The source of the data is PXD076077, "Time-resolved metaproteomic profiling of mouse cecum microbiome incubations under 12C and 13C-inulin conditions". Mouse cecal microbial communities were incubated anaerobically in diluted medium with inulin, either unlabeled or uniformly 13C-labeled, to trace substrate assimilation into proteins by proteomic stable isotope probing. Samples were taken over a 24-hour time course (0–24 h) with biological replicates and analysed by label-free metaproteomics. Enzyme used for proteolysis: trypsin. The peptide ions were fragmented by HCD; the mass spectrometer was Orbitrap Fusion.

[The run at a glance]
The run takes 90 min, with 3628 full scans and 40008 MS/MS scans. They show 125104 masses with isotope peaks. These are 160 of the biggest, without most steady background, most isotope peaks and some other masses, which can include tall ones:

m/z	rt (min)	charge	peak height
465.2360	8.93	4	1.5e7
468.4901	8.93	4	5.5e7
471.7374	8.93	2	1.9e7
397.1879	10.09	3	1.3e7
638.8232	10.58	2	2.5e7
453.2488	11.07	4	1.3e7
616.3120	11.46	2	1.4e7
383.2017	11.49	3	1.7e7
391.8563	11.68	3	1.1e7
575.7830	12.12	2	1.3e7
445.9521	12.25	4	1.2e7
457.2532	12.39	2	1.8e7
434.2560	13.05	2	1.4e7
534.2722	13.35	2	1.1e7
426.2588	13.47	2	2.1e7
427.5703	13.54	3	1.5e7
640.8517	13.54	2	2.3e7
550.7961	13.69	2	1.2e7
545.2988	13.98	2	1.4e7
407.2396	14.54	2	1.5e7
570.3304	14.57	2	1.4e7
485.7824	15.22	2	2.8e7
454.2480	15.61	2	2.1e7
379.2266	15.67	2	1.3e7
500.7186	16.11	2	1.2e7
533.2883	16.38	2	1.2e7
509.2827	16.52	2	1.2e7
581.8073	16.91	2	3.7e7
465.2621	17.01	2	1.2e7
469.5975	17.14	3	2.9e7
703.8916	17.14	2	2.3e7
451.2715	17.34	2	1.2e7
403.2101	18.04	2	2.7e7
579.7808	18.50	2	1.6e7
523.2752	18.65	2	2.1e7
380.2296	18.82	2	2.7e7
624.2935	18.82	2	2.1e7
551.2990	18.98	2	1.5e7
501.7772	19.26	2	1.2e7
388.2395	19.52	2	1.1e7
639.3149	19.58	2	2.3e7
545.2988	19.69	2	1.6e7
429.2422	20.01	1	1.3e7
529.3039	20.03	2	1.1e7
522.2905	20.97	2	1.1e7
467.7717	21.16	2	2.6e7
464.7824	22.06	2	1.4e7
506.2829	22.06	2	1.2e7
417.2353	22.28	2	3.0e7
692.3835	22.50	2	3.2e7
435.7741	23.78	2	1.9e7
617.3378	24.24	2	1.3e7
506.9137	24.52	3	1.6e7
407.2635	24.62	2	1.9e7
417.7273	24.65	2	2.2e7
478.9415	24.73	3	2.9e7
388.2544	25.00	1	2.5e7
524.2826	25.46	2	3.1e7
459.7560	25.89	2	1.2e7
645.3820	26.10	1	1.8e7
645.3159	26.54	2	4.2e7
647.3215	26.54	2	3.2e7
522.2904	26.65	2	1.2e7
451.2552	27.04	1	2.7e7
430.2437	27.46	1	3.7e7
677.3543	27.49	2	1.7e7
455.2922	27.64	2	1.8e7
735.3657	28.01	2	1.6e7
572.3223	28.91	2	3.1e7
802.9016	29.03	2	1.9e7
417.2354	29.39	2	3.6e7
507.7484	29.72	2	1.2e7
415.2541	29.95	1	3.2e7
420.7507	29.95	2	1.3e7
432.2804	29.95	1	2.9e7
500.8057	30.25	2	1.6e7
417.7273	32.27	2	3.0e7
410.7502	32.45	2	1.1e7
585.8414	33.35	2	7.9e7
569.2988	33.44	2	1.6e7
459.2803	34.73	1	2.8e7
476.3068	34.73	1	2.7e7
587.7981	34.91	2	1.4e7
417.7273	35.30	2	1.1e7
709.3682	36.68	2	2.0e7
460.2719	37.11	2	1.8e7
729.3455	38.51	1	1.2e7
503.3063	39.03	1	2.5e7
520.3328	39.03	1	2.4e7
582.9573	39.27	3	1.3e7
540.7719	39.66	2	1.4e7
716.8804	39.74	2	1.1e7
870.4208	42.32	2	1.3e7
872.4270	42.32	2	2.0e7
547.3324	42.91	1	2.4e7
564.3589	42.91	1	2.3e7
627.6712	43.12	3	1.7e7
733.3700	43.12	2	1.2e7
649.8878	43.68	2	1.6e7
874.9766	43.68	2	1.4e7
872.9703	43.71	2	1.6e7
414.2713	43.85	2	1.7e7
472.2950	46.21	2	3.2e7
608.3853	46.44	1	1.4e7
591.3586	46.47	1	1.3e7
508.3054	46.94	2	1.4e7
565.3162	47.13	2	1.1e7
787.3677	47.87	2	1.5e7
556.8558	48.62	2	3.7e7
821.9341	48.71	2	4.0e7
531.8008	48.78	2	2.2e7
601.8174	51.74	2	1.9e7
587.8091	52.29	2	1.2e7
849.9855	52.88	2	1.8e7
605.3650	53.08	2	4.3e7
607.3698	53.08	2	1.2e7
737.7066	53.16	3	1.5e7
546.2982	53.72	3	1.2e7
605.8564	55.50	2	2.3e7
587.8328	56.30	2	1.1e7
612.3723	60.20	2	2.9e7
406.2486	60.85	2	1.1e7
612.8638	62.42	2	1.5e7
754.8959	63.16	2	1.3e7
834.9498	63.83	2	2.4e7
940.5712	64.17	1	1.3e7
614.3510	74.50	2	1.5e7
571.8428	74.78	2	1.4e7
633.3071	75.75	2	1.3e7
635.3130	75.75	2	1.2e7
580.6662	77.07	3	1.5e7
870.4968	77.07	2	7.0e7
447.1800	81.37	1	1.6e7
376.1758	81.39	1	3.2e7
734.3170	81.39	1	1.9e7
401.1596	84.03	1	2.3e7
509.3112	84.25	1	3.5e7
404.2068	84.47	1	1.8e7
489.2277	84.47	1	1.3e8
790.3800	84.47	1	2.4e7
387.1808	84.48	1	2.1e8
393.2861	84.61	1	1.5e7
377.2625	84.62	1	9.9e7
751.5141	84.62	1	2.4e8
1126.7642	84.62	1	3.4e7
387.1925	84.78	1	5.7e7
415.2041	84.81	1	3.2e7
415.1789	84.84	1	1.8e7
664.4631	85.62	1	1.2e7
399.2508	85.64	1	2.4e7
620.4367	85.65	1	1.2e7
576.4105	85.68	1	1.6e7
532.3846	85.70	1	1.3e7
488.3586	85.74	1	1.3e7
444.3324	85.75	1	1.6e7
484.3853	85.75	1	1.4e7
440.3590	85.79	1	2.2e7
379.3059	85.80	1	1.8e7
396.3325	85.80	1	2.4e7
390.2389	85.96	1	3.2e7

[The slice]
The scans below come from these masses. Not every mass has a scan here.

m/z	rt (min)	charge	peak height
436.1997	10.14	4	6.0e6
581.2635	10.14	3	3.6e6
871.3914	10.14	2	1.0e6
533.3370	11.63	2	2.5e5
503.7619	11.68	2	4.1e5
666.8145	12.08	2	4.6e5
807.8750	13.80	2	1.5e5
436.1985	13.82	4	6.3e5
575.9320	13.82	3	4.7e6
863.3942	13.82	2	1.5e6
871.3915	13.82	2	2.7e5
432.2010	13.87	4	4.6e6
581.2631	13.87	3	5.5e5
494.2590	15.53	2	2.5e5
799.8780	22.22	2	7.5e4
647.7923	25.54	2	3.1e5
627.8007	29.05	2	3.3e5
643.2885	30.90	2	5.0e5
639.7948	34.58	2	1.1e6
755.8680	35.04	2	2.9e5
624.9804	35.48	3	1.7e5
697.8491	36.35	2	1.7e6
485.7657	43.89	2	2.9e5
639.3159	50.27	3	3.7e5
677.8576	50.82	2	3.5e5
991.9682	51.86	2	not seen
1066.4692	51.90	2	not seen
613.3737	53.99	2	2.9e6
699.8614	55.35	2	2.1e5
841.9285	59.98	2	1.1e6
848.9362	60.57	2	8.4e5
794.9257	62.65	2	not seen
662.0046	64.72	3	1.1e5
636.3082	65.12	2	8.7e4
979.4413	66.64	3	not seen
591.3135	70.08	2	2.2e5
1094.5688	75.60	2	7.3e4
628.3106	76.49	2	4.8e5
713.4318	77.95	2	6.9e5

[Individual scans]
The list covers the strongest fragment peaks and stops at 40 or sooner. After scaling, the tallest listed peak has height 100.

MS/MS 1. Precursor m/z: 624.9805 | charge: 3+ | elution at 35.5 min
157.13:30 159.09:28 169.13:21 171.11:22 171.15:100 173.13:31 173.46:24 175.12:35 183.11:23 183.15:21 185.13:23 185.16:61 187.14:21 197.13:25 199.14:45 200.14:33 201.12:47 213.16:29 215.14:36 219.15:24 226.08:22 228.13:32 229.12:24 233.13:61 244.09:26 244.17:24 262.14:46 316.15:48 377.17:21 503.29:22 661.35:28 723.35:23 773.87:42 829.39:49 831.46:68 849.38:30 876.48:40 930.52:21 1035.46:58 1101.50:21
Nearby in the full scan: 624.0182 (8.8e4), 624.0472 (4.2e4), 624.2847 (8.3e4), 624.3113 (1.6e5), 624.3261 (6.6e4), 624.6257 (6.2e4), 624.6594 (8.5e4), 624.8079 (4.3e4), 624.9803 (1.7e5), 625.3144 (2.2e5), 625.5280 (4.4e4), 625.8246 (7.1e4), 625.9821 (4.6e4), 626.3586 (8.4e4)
Fragment assignments:
a2+	171.15
b2+	199.14
y2+	262.14
y3+	377.17
y14++	773.87
y15-NH3++	829.39
y9+	1101.50
Best candidate: VVQGGAIFHQSC[Carbamidomethyl]LVDDK
Confidence: 0.90

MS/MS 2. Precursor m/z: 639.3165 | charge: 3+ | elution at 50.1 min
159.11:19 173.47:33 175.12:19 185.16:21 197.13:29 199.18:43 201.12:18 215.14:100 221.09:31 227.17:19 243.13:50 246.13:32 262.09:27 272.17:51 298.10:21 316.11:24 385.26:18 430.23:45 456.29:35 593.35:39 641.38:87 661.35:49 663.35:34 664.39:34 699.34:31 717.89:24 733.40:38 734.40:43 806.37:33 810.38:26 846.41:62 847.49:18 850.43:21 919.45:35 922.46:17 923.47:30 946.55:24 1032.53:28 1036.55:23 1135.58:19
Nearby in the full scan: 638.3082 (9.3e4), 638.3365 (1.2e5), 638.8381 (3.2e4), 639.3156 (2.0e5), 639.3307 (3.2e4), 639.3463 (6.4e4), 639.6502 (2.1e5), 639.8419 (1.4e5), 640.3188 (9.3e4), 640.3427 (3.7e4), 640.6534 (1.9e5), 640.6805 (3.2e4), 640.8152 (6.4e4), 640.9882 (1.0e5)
Fragment assignments:
y1+	175.12
b2+	221.09
y2+	272.17
y3+	385.26
y4+	456.29
y5+	593.35
y12++	661.35
y6+	664.39
y13++	717.89
y10+	1135.58
Best candidate: YGTC[Carbamidomethyl]ISVNDEIAHAIPR
Confidence: 0.99
Likely co-fragmented peptide: EIILDNFPDAK, 2+, precursor 637.83. Ions: b2+ 243.13, y4+ 430.23, y7+ 806.37, y8+ 919.45, y9+ 1032.53

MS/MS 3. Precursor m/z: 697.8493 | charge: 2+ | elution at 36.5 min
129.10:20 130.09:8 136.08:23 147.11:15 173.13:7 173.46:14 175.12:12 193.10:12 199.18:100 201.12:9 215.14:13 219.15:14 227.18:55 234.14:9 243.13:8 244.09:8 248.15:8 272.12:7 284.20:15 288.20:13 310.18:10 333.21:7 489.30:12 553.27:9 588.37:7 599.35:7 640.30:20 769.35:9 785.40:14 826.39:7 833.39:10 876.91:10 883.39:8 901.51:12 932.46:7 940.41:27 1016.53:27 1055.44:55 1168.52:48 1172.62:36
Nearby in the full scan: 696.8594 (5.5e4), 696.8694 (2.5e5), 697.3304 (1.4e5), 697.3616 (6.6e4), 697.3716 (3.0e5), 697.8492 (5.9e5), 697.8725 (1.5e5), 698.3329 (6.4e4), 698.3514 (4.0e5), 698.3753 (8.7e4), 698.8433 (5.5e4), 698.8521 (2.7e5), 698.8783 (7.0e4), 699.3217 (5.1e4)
Fragment assignments:
y1-H2O+	129.10
y1-NH3+	130.09
y1+	147.11
y2-NH3+	201.12
b2+	244.09
y5+	553.27
Best candidate: DQEKINLSM[Oxidation]TAK as its M+1 isotope
Confidence: 0.20
Next best: DQEKIN[Deamidated]LSM[Oxidation]TAK (0.15); LLGEC[Carbamidomethyl]SSSIDSVK (0.10)

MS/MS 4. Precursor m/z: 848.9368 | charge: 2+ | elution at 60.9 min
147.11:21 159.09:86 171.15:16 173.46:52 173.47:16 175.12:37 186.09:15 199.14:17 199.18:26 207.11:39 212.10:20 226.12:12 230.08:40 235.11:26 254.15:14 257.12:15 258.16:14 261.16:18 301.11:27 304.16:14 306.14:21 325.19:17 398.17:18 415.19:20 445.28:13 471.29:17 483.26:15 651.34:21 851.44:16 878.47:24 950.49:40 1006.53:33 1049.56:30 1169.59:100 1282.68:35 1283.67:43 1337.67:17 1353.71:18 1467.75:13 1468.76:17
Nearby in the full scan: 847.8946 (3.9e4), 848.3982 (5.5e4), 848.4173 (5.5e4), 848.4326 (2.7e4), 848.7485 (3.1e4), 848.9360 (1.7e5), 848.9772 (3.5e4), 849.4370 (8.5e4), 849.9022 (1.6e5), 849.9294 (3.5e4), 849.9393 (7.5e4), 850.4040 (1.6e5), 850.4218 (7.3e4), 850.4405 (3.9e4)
Fragment assignments: nothing assigned
Best candidate: none found

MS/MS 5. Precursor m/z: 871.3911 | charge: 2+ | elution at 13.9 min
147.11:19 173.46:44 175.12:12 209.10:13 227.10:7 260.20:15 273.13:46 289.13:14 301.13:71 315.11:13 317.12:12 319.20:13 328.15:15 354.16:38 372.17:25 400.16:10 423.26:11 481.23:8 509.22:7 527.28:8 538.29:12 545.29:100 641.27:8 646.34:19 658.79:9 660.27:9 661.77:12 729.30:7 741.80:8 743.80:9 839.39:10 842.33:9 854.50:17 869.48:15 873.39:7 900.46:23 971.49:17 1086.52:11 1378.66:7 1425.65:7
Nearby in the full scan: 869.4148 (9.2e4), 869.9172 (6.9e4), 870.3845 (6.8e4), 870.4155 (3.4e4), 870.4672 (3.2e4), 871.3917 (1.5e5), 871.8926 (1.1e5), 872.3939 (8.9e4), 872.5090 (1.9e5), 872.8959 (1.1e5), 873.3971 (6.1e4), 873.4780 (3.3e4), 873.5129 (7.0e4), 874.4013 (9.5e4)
Fragment assignments:
y1+	147.11
internal AH	209.10
y2+	260.20
a2+	273.13
b2+	301.13
b3-H2O+	354.16
b3+	372.17
y3+	423.26
a4+	481.23
b4+	509.22
y4+	538.29
internal PGHADY	641.27
b12++	660.27
b13++	741.80
precursor-CH4SO++	839.39
b7+	842.33
y8+	900.46
y9+	971.49
y10+	1086.52
Best candidate: HYAHM[Oxidation]DAPGHADYIK
Confidence: 0.99

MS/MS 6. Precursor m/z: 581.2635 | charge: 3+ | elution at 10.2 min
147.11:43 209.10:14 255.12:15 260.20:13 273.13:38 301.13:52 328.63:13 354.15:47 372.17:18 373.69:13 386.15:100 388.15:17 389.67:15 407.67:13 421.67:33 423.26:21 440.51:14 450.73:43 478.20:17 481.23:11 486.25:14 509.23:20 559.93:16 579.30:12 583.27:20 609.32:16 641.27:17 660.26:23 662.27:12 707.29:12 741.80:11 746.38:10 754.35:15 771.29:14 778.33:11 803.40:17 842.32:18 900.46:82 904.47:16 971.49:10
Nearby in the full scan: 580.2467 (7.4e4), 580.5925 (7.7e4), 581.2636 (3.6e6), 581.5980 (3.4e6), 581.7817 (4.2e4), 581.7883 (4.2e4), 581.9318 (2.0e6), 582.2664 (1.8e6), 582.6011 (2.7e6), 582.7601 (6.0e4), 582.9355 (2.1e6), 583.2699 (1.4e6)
Same neutral mass as scan 5, in a different charge state, but 4 min earlier. Shared peaks include that scan's b7+, b12++, b13++, y1+, y2+, y3+, y8+ and y9+.
Fragment assignments:
y1+	147.11
internal AH	209.10
b4++	255.12
y2+	260.20
a2+	273.13
b2+	301.13
b5++	328.63
b3+	372.17
y6++	373.69
b6++	386.15
b7++	421.67
y3+	423.26
y8++	450.73
internal PGHAD	478.20
a4+	481.23
y9++	486.25
b4+	509.23
precursor-CH4SO+++	559.93
y5+	609.32
internal PGHADY	641.27
b12++	660.26
b6-CH4SO+	707.29
b13++	741.80
y6+	746.38
b6+	771.29
b7-CH4SO+	778.33
y7+	803.40
b7+	842.32
y8+	900.46
y9+	971.49
Best candidate: HYAHM[Oxidation]DAPGHADYIK
Confidence: 0.99

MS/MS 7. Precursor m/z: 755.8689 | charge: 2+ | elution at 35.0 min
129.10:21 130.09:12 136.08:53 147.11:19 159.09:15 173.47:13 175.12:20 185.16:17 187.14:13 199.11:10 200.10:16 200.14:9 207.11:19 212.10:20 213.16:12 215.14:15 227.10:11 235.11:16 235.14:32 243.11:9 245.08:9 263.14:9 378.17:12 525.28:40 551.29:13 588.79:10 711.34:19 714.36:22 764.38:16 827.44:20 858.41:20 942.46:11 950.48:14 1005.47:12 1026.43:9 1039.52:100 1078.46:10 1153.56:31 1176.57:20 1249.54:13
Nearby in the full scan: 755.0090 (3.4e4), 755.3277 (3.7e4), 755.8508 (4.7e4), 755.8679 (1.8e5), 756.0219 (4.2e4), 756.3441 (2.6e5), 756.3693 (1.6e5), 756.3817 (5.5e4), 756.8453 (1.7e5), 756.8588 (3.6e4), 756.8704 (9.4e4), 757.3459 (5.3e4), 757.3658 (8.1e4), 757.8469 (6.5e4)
Fragment assignments:
immonium Y	136.08
y1+	175.12
b3-H2O+	212.10
y4+	551.29
y5+	714.36
y6+	827.44
y7+	942.46
y8+	1039.52
y9+	1153.56
Best candidate: GTAQNPDIYFQTR
Confidence: 0.99

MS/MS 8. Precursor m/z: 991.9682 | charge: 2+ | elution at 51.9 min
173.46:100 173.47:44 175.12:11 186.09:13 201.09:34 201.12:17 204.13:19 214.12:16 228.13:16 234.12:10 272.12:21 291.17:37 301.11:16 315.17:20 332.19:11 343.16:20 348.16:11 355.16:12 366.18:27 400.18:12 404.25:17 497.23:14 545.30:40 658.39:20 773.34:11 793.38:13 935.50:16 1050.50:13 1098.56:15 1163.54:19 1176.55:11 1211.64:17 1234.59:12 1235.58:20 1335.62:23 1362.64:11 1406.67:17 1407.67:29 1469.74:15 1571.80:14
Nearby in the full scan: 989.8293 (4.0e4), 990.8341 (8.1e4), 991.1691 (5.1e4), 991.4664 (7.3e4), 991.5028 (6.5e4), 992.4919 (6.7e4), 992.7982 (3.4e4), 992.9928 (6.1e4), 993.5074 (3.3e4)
Fragment assignments: nothing assigned
Best candidate: unknown

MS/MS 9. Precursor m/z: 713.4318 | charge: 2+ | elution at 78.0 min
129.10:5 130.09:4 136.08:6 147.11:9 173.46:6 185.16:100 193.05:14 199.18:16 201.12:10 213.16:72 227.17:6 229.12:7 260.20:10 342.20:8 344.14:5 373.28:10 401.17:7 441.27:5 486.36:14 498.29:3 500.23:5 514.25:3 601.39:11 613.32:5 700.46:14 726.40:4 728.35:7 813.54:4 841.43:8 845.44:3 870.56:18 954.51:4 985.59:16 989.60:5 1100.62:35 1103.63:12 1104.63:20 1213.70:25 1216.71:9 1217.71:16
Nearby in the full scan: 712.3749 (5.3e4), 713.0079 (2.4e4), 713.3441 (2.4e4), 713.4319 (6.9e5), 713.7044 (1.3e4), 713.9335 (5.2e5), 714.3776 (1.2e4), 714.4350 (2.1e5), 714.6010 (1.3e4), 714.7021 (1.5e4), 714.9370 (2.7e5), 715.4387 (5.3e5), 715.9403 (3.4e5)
Fragment assignments:
y1-H2O+	129.10
y1-NH3+	130.09
y1+	147.11
a2+	185.16
internal LI-CO	199.18
internal ID-CO	201.12
b2+	213.16
internal LI	227.17
internal ID	229.12
y2+	260.20
internal LID	342.20
internal IDD	344.14
y3+	373.28
internal IDDG	401.17
b4+	441.27
y4+	486.36
y5+	601.39
b6+	613.32
y6+	700.46
b7+	726.40
y7+	813.54
y8+	870.56
y9+	985.59
y10+	1100.62
y11+	1213.70
Best candidate: VLIDDGLVDLLIK
Confidence: 0.99

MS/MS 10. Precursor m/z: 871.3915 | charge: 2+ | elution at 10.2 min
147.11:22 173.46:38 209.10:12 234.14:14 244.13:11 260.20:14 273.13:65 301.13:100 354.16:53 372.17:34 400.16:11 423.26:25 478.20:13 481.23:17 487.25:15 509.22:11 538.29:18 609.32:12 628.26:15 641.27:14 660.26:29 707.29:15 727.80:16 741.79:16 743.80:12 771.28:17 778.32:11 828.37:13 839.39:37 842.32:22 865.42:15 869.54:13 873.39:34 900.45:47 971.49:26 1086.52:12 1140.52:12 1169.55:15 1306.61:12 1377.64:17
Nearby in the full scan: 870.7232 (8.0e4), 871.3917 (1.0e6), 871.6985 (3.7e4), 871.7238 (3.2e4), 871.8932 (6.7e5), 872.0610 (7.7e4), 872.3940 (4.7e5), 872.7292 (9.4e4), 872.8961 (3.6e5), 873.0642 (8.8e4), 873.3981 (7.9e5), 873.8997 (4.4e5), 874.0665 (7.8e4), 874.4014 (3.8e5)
Same neutral mass as scan 6, at another charge and at about the same time. Shared peaks include scan 6's b12++, b13++, y1+, y2+, y3+, y5+, y8+ and y9+.
Fragment assignments:
y1+	147.11
internal AH	209.10
y2+	260.20
a2+	273.13
b2+	301.13
b3-H2O+	354.16
b3+	372.17
y3+	423.26
internal PGHAD	478.20
a4+	481.23
b4+	509.22
y4+	538.29
y5+	609.32
internal PGHADY	641.27
b12++	660.26
b6-CH4SO+	707.29
b13++	741.79
b6+	771.28
b7-CH4SO+	778.32
precursor-CH4SO++	839.39
b7+	842.32
y8+	900.45
y9+	971.49
y10+	1086.52
y11-CH4SO+	1169.55
y12-CH4SO+	1306.61
y13-CH4SO+	1377.64
Best candidate: HYAHM[Oxidation]DAPGHADYIK
Confidence: 0.99

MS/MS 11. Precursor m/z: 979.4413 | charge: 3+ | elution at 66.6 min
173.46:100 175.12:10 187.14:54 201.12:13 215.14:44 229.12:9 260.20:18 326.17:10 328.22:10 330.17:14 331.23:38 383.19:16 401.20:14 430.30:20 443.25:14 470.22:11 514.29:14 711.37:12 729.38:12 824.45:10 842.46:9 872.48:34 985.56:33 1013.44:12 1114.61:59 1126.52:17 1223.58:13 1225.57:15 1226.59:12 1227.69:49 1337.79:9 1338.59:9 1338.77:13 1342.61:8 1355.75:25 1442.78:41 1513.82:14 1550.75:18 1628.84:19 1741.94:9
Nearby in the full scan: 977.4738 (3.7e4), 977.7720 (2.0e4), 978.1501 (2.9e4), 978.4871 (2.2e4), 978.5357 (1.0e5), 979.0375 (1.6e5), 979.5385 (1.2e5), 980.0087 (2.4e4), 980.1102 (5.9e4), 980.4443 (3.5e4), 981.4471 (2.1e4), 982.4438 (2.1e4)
Fragment assignments:
a2+	187.14
b2+	215.14
y8+	1013.44
y9+	1126.52
y13+	1550.75
Best candidate: LTTC[Carbamidomethyl]ANAGDYSTMPDIVLMQDNSYQK
Confidence: 0.60

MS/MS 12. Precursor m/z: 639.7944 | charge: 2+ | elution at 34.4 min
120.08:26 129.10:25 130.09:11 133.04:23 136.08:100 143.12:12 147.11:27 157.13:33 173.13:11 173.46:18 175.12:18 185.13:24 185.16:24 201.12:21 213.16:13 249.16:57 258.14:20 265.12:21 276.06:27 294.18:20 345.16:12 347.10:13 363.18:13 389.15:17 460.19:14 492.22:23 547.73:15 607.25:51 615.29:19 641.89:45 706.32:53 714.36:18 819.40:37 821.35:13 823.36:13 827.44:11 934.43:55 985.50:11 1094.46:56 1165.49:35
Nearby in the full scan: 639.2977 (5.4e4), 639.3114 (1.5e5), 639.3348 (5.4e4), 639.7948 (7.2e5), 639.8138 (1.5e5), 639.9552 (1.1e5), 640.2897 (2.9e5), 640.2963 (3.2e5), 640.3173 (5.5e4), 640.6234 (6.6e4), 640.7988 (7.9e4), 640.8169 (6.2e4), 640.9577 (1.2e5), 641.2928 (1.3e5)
Fragment assignments:
immonium C(cam)	133.04
a2+	157.13
y1+	175.12
b2+	185.13
internal LV-CO	185.16
internal LV	213.16
internal C[Carbamidomethyl]D	276.06
b3+	345.16
internal AC[Carbamidomethyl]D	347.10
y3+	363.18
internal C[Carbamidomethyl]DL	389.15
b4+	460.19
y4+	492.22
y9++	547.73
y5+	607.25
y6+	706.32
y7+	819.40
y8+	934.43
y9+	1094.46
y10+	1165.49
Best candidate: IAC[Carbamidomethyl]DLVDEGMR
Confidence: 0.99

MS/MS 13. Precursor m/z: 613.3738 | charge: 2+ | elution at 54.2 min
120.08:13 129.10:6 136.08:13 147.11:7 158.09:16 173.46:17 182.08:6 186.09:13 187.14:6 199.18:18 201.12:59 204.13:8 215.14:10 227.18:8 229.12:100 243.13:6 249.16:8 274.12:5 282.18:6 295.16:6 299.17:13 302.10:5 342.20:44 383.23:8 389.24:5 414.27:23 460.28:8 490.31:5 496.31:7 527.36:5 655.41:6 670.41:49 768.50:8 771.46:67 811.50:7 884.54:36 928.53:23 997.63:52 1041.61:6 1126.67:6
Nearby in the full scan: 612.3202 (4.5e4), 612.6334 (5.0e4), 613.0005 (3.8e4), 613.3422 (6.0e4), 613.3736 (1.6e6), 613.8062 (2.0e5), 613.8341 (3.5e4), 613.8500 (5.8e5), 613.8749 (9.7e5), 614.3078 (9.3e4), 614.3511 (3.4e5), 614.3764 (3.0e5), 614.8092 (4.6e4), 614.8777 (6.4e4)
Fragment assignments:
y1-H2O+	129.10
y1+	147.11
internal IT-CO	187.14
internal LI-CO	199.18
a2+	201.12
internal IT	215.14
internal LI	227.18
b2+	229.12
internal EL	243.13
internal PIA	282.18
b3+	342.20
internal TPIA	383.23
y3+	389.24
y4+	460.28
y9-H2O++	490.31
y6+	670.41
y7+	771.46
y8+	884.54
y9+	997.63
y10+	1126.67
Best candidate: VELITPIAIEK
Confidence: 0.99

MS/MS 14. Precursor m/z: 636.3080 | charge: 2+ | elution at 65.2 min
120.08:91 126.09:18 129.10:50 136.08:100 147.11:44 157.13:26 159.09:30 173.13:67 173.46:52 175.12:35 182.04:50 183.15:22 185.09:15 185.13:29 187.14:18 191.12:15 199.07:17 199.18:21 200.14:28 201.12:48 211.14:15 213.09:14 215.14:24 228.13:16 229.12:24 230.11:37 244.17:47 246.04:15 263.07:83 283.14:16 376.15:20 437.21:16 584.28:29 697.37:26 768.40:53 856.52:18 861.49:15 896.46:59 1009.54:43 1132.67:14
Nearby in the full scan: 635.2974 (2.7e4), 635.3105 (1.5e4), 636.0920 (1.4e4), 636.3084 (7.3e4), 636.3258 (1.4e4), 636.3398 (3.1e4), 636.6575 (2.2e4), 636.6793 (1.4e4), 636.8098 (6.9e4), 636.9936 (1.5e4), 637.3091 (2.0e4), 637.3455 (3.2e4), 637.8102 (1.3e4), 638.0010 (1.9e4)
Fragment assignments:
immonium F	120.08
y1+	175.12
b2-CH4SO+	199.07
b2+	263.07
b3+	376.15
y3+	437.21
y4+	584.28
y5+	697.37
y6+	768.40
y7+	896.46
y8+	1009.54
Best candidate: DM[Oxidation]IQALFFDR
Confidence: 0.99

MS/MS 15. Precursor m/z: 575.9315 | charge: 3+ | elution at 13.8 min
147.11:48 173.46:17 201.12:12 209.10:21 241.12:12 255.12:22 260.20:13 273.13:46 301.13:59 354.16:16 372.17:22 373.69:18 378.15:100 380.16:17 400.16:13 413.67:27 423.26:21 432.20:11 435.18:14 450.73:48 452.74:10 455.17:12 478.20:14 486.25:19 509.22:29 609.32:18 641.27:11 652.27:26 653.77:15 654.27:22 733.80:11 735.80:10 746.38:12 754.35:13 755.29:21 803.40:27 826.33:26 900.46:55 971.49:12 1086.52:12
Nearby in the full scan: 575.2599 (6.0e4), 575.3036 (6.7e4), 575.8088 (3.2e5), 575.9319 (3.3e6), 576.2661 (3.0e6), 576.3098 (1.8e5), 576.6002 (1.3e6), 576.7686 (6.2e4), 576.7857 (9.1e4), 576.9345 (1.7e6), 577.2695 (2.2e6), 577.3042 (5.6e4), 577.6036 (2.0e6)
Against scan 5, this peptide measures about 15.99 Da lighter. Recurring here: that scan's b3+, b4+, y1+, y2+, y3+, y8+, y9+ and y10+. Shifted by that mass, divided by the ion's charge: that scan's b7+ to 826.33, b12++ to 652.27, b13++ to 733.80.
Fragment assignments:
y1+	147.11
internal AH	209.10
b4++	255.12
y2+	260.20
a2+	273.13
b2+	301.13
b3-H2O+	354.16
b3+	372.17
y6++	373.69
b6++	378.15
b7++	413.67
y3+	423.26
y8++	450.73
internal AHMD	455.17
internal PGHAD	478.20
y9++	486.25
b4+	509.22
y5+	609.32
internal PGHADY	641.27
b12++	652.27
b13++	733.80
y6+	746.38
b6+	755.29
y7+	803.40
b7+	826.33
y8+	900.46
y9+	971.49
y10+	1086.52
Best candidate: HYAHMDAPGHADYIK
Confidence: 0.99

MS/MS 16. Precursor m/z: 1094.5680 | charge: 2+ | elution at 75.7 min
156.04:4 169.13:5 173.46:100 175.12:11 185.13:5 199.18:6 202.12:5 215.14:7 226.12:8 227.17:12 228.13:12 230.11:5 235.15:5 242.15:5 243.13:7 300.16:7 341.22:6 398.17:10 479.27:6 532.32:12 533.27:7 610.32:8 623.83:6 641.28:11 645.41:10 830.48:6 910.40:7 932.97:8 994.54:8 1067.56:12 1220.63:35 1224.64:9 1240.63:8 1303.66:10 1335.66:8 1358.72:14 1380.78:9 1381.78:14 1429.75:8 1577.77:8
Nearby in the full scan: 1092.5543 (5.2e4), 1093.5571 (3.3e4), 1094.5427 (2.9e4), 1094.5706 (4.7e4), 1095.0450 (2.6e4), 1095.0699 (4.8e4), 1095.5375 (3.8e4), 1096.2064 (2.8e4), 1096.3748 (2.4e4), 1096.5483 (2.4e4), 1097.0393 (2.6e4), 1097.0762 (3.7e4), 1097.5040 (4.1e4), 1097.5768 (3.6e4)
Fragment assignments:
y1+	175.12
a2+	199.18
b2+	227.17
y4+	532.32
y5+	645.41
y8+	994.54
y10+	1220.63
y11+	1335.66
y13+	1577.77
Best candidate: LLTPSVNQDPESFDLPFIR
Confidence: 0.90

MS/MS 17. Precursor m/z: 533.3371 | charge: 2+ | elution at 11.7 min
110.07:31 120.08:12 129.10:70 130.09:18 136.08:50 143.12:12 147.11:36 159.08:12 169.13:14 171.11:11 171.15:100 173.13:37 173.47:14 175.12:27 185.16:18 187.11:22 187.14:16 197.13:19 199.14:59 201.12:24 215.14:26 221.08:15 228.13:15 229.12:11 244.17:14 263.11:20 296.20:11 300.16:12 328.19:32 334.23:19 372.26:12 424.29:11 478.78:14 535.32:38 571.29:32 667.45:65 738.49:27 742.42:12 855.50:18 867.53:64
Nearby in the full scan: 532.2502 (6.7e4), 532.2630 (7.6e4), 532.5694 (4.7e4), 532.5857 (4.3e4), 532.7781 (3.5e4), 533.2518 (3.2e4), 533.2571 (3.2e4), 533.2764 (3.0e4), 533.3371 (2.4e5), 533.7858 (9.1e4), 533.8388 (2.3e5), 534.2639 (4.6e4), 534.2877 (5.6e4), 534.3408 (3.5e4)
Fragment assignments:
y1-H2O+	129.10
y1-NH3+	130.09
y1+	147.11
internal PV-CO	169.13
a2+	171.15
internal PV	197.13
b2+	199.14
internal VE-CO	201.12
internal VE	229.12
y2+	244.17
internal PVV	296.20
internal VEA	300.16
b3+	328.19
y6++	334.23
y3+	372.26
internal PVVK	424.29
y6+	667.45
y7+	738.49
y8+	867.53
Best candidate: VVEAPVVKPK
Confidence: 0.99

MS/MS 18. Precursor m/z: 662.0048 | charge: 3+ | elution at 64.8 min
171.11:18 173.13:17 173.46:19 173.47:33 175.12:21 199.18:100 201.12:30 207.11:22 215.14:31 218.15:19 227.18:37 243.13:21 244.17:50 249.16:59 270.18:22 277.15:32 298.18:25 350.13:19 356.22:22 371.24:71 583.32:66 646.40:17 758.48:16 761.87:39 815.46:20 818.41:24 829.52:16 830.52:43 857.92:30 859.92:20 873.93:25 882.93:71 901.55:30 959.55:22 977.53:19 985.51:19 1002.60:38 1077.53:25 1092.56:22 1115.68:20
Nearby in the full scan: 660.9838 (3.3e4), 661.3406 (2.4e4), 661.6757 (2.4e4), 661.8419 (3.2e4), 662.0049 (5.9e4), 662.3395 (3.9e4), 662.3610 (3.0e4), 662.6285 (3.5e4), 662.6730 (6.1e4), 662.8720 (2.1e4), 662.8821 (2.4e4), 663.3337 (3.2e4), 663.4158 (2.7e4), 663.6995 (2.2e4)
Fragment assignments:
b2+	171.11
y2+	244.17
b3+	270.18
y14++	857.92
y8+	959.55
Best candidate: LGVMADWDHPYITLQPK
Confidence: 0.90

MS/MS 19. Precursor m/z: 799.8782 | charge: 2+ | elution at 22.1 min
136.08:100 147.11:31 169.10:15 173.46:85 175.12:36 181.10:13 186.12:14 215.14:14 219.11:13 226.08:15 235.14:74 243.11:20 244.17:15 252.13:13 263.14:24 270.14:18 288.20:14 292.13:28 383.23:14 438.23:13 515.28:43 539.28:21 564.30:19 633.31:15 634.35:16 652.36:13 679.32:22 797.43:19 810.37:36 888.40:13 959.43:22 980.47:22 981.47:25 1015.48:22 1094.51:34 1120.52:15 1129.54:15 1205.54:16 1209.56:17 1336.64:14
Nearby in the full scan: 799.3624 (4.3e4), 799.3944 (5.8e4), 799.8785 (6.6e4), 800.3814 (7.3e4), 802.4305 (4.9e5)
Fragment assignments:
immonium Y	136.08
y1+	147.11
a2+	235.14
b2+	263.14
y6+	564.30
y7+	679.32
y8+	810.37
y10+	980.47
y10+ isotope	981.47
y11+	1094.51
y12-NH3+	1205.54
Best candidate: YVNQNGLMDGTSATK
Confidence: 0.99

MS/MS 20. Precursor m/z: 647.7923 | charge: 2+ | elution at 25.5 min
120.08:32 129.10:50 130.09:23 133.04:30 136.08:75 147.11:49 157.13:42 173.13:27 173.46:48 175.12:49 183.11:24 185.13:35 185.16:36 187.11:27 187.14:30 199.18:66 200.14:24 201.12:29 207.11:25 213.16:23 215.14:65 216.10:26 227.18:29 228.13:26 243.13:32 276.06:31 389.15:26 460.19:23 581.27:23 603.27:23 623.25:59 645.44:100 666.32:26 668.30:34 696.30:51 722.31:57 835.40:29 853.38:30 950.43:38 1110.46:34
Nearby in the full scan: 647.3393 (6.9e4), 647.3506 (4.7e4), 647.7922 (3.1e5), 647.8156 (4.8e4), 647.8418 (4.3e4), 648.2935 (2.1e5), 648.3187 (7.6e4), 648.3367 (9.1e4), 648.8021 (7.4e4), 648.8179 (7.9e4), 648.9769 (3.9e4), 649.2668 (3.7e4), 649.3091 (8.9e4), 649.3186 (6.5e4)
Against scan 12, the neutral mass is about 16.00 Da heavier. Shared peaks include that scan's b2+, b4+ and y1+. Moved by the same mass: that scan's y5+ to 623.25, y6+ to 722.31, y7+ to 835.40, y8+ to 950.43, y9+ to 1110.46.
Fragment assignments:
immonium C(cam)	133.04
a2+	157.13
y1+	175.12
b2+	185.13
internal C[Carbamidomethyl]DL	389.15
b4+	460.19
y5+	623.25
y6+	722.31
y7+	835.40
y8+	950.43
y9+	1110.46
Best candidate: IAC[Carbamidomethyl]DLVDEGM[Oxidation]R
Confidence: 0.99

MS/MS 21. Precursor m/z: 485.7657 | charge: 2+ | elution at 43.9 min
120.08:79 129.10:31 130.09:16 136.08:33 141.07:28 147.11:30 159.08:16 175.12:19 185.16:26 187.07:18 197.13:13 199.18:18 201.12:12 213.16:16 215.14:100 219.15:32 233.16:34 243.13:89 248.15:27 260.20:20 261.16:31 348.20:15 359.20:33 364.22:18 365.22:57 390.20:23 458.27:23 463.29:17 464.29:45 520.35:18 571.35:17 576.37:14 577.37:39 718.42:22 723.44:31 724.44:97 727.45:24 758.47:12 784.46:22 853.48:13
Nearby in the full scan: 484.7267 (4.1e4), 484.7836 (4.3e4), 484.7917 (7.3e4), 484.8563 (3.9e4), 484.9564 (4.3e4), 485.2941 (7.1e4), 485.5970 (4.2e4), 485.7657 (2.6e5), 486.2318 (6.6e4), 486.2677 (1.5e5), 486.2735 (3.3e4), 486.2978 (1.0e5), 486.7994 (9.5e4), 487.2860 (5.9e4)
Fragment assignments:
immonium F	120.08
y1-H2O+	129.10
y1-NH3+	130.09
immonium Y	136.08
y1+	147.11
a2+	159.08
b2+	187.07
y2+	260.20
y4+	520.35
y6+	784.46
Best candidate: ADTYFILK
Confidence: 0.98

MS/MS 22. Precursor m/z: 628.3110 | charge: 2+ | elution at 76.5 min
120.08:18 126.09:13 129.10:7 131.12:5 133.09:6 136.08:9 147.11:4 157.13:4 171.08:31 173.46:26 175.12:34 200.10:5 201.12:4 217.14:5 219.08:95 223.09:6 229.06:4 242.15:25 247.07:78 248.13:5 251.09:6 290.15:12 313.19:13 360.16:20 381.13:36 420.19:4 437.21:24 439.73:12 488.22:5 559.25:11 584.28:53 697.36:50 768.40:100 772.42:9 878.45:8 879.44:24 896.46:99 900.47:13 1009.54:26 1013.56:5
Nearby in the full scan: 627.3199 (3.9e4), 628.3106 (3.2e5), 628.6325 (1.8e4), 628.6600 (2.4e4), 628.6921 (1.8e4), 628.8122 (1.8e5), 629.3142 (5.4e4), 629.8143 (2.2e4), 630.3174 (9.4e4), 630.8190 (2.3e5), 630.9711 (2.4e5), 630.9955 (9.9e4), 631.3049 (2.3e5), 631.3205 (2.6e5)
Compared with scan 14, this peptide measures about 15.99 Da lighter. Shared peaks include scan 14's y1+, y3+, y4+, y5+, y6+, y7+ and y8+. Moved by the same mass: scan 14's b2+ to 247.07, b3+ to 360.16.
Fragment assignments:
immonium F	120.08
y1+	175.12
internal QA	200.10
a2+	219.08
b2-H2O+	229.06
internal IQ	242.15
b2+	247.07
y2+	290.15
internal IQA	313.19
b3+	360.16
y3-NH3+	420.19
y3+	437.21
y7-H2O++	439.73
b4+	488.22
b5+	559.25
y4+	584.28
y5+	697.36
y6+	768.40
y7-H2O+	878.45
y7-NH3+	879.44
y7+	896.46
y8+	1009.54
Best candidate: DMIQALFFDR
Confidence: 0.99

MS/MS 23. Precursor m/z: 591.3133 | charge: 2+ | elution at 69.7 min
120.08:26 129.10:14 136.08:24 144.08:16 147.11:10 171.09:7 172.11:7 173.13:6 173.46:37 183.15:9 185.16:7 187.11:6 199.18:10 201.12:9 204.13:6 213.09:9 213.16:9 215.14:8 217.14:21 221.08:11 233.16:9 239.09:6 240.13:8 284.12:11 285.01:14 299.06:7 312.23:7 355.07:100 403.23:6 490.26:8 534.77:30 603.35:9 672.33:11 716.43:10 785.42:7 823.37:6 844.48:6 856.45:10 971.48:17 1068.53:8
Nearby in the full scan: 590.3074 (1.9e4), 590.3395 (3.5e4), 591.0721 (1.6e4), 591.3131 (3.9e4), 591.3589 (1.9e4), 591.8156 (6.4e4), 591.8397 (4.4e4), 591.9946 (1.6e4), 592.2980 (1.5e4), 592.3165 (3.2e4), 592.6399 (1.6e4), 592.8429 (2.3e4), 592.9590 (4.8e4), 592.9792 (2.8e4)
Fragment assignments:
immonium F	120.08
y1-H2O+	129.10
y1+	147.11
a2+	183.15
y2-NH3+	187.11
y2+	204.13
internal PDA	284.12
y10++	534.77
y6+	672.33
y7+	785.42
y8+	856.45
y9+	971.48
y10+	1068.53
Best candidate: LPDALSFFSGK
Confidence: 0.99

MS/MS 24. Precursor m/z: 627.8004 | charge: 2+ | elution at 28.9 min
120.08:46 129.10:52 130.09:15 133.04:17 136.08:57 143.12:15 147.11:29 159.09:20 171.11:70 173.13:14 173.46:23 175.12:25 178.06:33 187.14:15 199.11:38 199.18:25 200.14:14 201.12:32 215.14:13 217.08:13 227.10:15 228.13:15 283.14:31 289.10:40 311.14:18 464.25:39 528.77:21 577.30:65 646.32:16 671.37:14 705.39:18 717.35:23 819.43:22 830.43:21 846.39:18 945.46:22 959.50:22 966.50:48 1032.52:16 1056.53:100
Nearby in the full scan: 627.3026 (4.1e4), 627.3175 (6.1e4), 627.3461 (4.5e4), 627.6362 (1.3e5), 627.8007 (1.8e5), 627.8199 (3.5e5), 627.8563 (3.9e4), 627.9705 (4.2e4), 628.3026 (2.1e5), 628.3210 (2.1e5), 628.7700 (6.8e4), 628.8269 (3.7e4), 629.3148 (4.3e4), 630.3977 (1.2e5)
Fragment assignments:
immonium F	120.08
y1-H2O+	129.10
y1-NH3+	130.09
a1+	133.04
immonium Y	136.08
y1+	147.11
b2+	289.10
y4+	464.25
y7+	705.39
y8+	819.43
y9+	966.50
Best candidate: C[Carbamidomethyl]QFNGAIGPYK
Confidence: 0.99

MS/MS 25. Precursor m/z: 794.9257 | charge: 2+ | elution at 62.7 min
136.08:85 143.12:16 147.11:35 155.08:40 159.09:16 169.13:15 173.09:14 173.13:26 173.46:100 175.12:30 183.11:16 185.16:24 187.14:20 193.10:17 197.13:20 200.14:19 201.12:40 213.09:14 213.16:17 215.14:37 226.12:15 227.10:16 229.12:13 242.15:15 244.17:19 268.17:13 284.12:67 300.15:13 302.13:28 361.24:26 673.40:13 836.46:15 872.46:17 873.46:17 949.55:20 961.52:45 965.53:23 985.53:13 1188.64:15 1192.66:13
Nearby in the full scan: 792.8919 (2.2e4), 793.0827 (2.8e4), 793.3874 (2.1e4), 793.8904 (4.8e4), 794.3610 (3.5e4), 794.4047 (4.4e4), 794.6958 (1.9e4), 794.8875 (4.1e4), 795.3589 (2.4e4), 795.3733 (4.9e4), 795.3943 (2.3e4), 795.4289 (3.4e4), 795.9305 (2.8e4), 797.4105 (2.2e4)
Fragment assignments:
y1+	147.11
b2-H2O+	155.08
b2+	173.09
b3-H2O+	284.12
internal LDA	300.15
b3+	302.13
y3+	361.24
y9+	961.52
y11+	1188.64
Best candidate: ATEVNISDLDAVITK
Confidence: 0.90

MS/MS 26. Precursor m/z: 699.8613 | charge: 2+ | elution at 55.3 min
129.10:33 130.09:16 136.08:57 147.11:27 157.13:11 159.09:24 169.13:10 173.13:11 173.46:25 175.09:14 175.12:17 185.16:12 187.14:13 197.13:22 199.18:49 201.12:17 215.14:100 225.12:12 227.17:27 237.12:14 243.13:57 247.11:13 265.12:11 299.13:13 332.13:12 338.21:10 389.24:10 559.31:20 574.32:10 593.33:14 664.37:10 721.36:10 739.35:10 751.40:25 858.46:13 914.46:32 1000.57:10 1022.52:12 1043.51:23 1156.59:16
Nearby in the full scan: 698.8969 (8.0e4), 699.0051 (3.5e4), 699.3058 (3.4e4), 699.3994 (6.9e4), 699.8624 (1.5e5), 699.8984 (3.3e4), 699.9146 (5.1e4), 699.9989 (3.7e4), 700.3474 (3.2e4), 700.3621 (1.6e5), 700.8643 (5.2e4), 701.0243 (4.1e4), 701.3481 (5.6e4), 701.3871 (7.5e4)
Fragment assignments:
y1-H2O+	129.10
y1-NH3+	130.09
immonium Y	136.08
y1+	147.11
internal II-CO	199.18
a2+	215.14
b2-H2O+	225.12
internal II	227.17
b2+	243.13
b3-H2O+	338.21
y3+	389.24
y5+	593.33
y6+	664.37
y7+	751.40
y8+	914.46
y9+	1043.51
y10+	1156.59
Best candidate: EIIEYSAGFLEK
Confidence: 0.99

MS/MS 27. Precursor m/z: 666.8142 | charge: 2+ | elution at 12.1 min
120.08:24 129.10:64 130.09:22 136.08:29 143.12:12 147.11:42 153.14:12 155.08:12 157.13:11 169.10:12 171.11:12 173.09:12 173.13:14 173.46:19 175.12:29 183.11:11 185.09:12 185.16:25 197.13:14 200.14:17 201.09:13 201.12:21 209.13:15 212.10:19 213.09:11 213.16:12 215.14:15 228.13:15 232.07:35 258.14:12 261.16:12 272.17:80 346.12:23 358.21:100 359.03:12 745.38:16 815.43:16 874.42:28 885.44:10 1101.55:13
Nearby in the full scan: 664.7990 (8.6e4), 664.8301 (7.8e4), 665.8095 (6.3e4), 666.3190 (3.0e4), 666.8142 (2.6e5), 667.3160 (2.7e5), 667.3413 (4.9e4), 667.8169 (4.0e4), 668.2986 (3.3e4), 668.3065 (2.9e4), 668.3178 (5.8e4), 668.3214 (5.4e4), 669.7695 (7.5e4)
Fragment assignments:
y1-H2O+	129.10
y1-NH3+	130.09
y1+	147.11
b2+	232.07
y2+	261.16
b3+	346.12
y3+	358.21
y8+	745.38
y9+	874.42
y11+	1101.55
Best candidate: AC[Carbamidomethyl]NIESGSGVPNK
Confidence: 0.99

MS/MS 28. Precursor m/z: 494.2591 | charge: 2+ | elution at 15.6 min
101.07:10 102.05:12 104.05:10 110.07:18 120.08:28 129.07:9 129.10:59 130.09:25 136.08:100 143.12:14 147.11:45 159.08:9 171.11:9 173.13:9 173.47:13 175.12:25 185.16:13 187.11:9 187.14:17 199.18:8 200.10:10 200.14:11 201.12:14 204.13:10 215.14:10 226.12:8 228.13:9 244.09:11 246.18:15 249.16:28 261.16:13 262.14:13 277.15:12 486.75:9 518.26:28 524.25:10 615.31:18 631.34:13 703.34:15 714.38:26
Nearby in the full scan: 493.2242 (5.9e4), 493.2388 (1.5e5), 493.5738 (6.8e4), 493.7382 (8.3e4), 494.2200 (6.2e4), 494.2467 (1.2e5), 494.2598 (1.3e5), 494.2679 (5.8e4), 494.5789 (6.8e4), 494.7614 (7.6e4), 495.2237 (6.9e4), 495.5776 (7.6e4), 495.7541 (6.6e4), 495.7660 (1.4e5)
Fragment assignments:
immonium Q	101.07
a1+	102.05
y1-H2O+	129.10
y1-NH3+	130.09
y1+	147.11
y2-NH3+	187.11
y2+	204.13
b2+	244.09
y5+	518.26
y6+	631.34
Best candidate: ENLIGQEGK
Confidence: 0.45
Next best: ENLLGQEGK (0.45)
The I/L forms fit the peaks equally well.

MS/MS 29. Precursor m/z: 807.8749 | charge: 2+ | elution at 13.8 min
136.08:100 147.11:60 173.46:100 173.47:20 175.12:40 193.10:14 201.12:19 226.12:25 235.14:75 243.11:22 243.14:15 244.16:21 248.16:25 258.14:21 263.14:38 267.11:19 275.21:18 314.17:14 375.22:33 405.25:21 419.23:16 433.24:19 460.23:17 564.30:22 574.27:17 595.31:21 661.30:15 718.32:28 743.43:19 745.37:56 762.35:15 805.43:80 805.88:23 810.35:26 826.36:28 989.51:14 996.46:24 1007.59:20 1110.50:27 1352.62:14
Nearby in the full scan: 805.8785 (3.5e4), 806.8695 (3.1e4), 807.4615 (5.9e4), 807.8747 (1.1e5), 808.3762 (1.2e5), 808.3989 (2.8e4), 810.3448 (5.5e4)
Compared with scan 19, the neutral mass is about 15.99 Da heavier. Recurring here: that scan's b2+, y1+ and y6+. Shifted by that mass: that scan's y8+ to 826.36, y10+ to 996.46, y11+ to 1110.50.
Fragment assignments:
immonium Y	136.08
y1+	147.11
a2+	235.14
y2+	248.16
b2+	263.14
y6+	564.30
y8+	826.36
y10+	996.46
y11+	1110.50
y13+	1352.62
Best candidate: YVNQNGLM[Oxidation]DGTSATK
Confidence: 0.99

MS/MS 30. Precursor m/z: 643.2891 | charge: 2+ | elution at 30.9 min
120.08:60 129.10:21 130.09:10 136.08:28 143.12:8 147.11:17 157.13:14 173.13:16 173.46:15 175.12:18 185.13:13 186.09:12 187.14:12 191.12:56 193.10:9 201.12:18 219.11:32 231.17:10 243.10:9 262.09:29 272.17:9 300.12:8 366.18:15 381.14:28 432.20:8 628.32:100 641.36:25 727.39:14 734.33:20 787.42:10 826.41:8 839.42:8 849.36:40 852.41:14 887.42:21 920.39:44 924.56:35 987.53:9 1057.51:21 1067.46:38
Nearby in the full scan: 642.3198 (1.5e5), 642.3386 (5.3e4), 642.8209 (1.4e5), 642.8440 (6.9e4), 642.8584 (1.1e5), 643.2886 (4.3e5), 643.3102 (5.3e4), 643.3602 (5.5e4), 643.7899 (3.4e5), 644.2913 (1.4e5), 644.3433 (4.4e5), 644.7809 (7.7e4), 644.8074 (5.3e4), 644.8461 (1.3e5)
Fragment assignments:
immonium F	120.08
y1+	175.12
a2+	191.12
b2+	219.11
b3+	366.18
y6+	734.33
y7+	849.36
y8+	920.39
y9+	1067.46
Best candidate: AFFADTEEEAR
Confidence: 0.99

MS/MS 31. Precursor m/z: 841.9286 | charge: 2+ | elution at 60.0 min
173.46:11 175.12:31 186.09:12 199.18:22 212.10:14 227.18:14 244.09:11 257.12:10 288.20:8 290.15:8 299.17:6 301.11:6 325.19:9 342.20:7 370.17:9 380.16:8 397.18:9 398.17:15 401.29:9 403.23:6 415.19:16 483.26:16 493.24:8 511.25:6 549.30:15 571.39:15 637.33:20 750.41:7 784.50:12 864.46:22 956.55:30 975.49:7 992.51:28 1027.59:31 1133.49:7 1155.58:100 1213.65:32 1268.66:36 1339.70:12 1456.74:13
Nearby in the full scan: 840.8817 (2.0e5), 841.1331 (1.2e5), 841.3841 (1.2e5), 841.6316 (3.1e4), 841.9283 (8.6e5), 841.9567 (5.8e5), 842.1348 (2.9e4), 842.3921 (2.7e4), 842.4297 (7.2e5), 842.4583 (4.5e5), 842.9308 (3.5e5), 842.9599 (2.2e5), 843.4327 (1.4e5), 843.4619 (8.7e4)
Fragment assignments:
y1+	175.12
internal AN	186.09
b3-H2O+	212.10
internal ANA	257.12
y2+	290.15
internal NAI	299.17
b5-H2O+	397.18
b5-NH3+	398.17
y3+	403.23
b5+	415.19
b6-NH3+	511.25
y5+	637.33
y6+	750.41
y7+	864.46
y8-NH3+	975.49
y8+	992.51
y9+	1155.58
y10+	1268.66
y11+	1339.70
Best candidate: GTANAIYQNISFIDR
Confidence: 0.99

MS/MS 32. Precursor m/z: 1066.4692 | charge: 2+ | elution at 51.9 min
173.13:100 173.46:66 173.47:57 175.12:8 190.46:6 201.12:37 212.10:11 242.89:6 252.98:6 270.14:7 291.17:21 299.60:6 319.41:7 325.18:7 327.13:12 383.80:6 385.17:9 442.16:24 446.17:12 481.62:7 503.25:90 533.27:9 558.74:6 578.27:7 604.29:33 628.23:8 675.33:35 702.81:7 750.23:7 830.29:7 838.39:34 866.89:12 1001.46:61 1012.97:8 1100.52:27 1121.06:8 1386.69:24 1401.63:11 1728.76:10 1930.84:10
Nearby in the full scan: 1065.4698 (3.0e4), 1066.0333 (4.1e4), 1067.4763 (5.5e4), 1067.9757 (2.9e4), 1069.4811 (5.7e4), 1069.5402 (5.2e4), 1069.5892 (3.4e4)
Fragment assignments:
a2+	173.13
b2+	201.12
internal PN	212.10
b3-H2O+	270.14
y3+	291.17
internal DPN	327.13
b4-H2O+	385.17
internal DPND	442.16
y5+	503.25
y6+	604.29
internal PNDDW	628.23
y7+	675.33
y8+	838.39
y9+	1001.46
y10+	1100.52
y12+	1401.63
Best candidate: TVSDPNDDWVYYATPDGSK as its M+2 isotope
Confidence: 0.95

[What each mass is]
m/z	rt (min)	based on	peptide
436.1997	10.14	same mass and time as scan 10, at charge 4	HYAHM[Oxidation]DAPGHADYIK
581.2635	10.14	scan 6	HYAHM[Oxidation]DAPGHADYIK
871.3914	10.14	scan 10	HYAHM[Oxidation]DAPGHADYIK
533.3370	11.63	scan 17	VVEAPVVKPK
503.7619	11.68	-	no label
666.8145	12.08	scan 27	AC[Carbamidomethyl]NIESGSGVPNK
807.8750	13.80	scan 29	YVNQNGLM[Oxidation]DGTSATK
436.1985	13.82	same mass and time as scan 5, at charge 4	HYAHM[Oxidation]DAPGHADYIK
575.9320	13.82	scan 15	HYAHMDAPGHADYIK
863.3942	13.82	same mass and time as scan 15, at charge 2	HYAHMDAPGHADYIK
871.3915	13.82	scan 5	HYAHM[Oxidation]DAPGHADYIK
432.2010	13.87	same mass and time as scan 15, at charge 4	HYAHMDAPGHADYIK
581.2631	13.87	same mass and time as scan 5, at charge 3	HYAHM[Oxidation]DAPGHADYIK
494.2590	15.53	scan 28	ENLIGQEGK (I or L uncertain)
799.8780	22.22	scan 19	YVNQNGLMDGTSATK
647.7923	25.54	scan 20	IAC[Carbamidomethyl]DLVDEGM[Oxidation]R
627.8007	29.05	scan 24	C[Carbamidomethyl]QFNGAIGPYK
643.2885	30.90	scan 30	AFFADTEEEAR
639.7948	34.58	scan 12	IAC[Carbamidomethyl]DLVDEGMR
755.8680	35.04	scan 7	GTAQNPDIYFQTR
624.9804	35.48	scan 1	VVQGGAIFHQSC[Carbamidomethyl]LVDDK
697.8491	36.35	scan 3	DQEKINLSM[Oxidation]TAK as its M+1 isotope (only a guess)
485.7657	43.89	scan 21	ADTYFILK
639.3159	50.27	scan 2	YGTC[Carbamidomethyl]ISVNDEIAHAIPR
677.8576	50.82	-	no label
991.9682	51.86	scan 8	no label
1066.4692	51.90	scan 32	TVSDPNDDWVYYATPDGSK as its M+2 isotope
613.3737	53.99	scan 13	VELITPIAIEK
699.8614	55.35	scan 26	EIIEYSAGFLEK
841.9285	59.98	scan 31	GTANAIYQNISFIDR
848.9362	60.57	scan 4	no label
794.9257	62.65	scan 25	ATEVNISDLDAVITK
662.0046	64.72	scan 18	LGVMADWDHPYITLQPK
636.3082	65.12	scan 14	DM[Oxidation]IQALFFDR
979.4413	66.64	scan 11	LTTC[Carbamidomethyl]ANAGDYSTMPDIVLMQDNSYQK (uncertain)
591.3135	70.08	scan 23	LPDALSFFSGK
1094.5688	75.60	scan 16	LLTPSVNQDPESFDLPFIR
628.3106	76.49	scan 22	DMIQALFFDR
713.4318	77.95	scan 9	VLIDDGLVDLLIK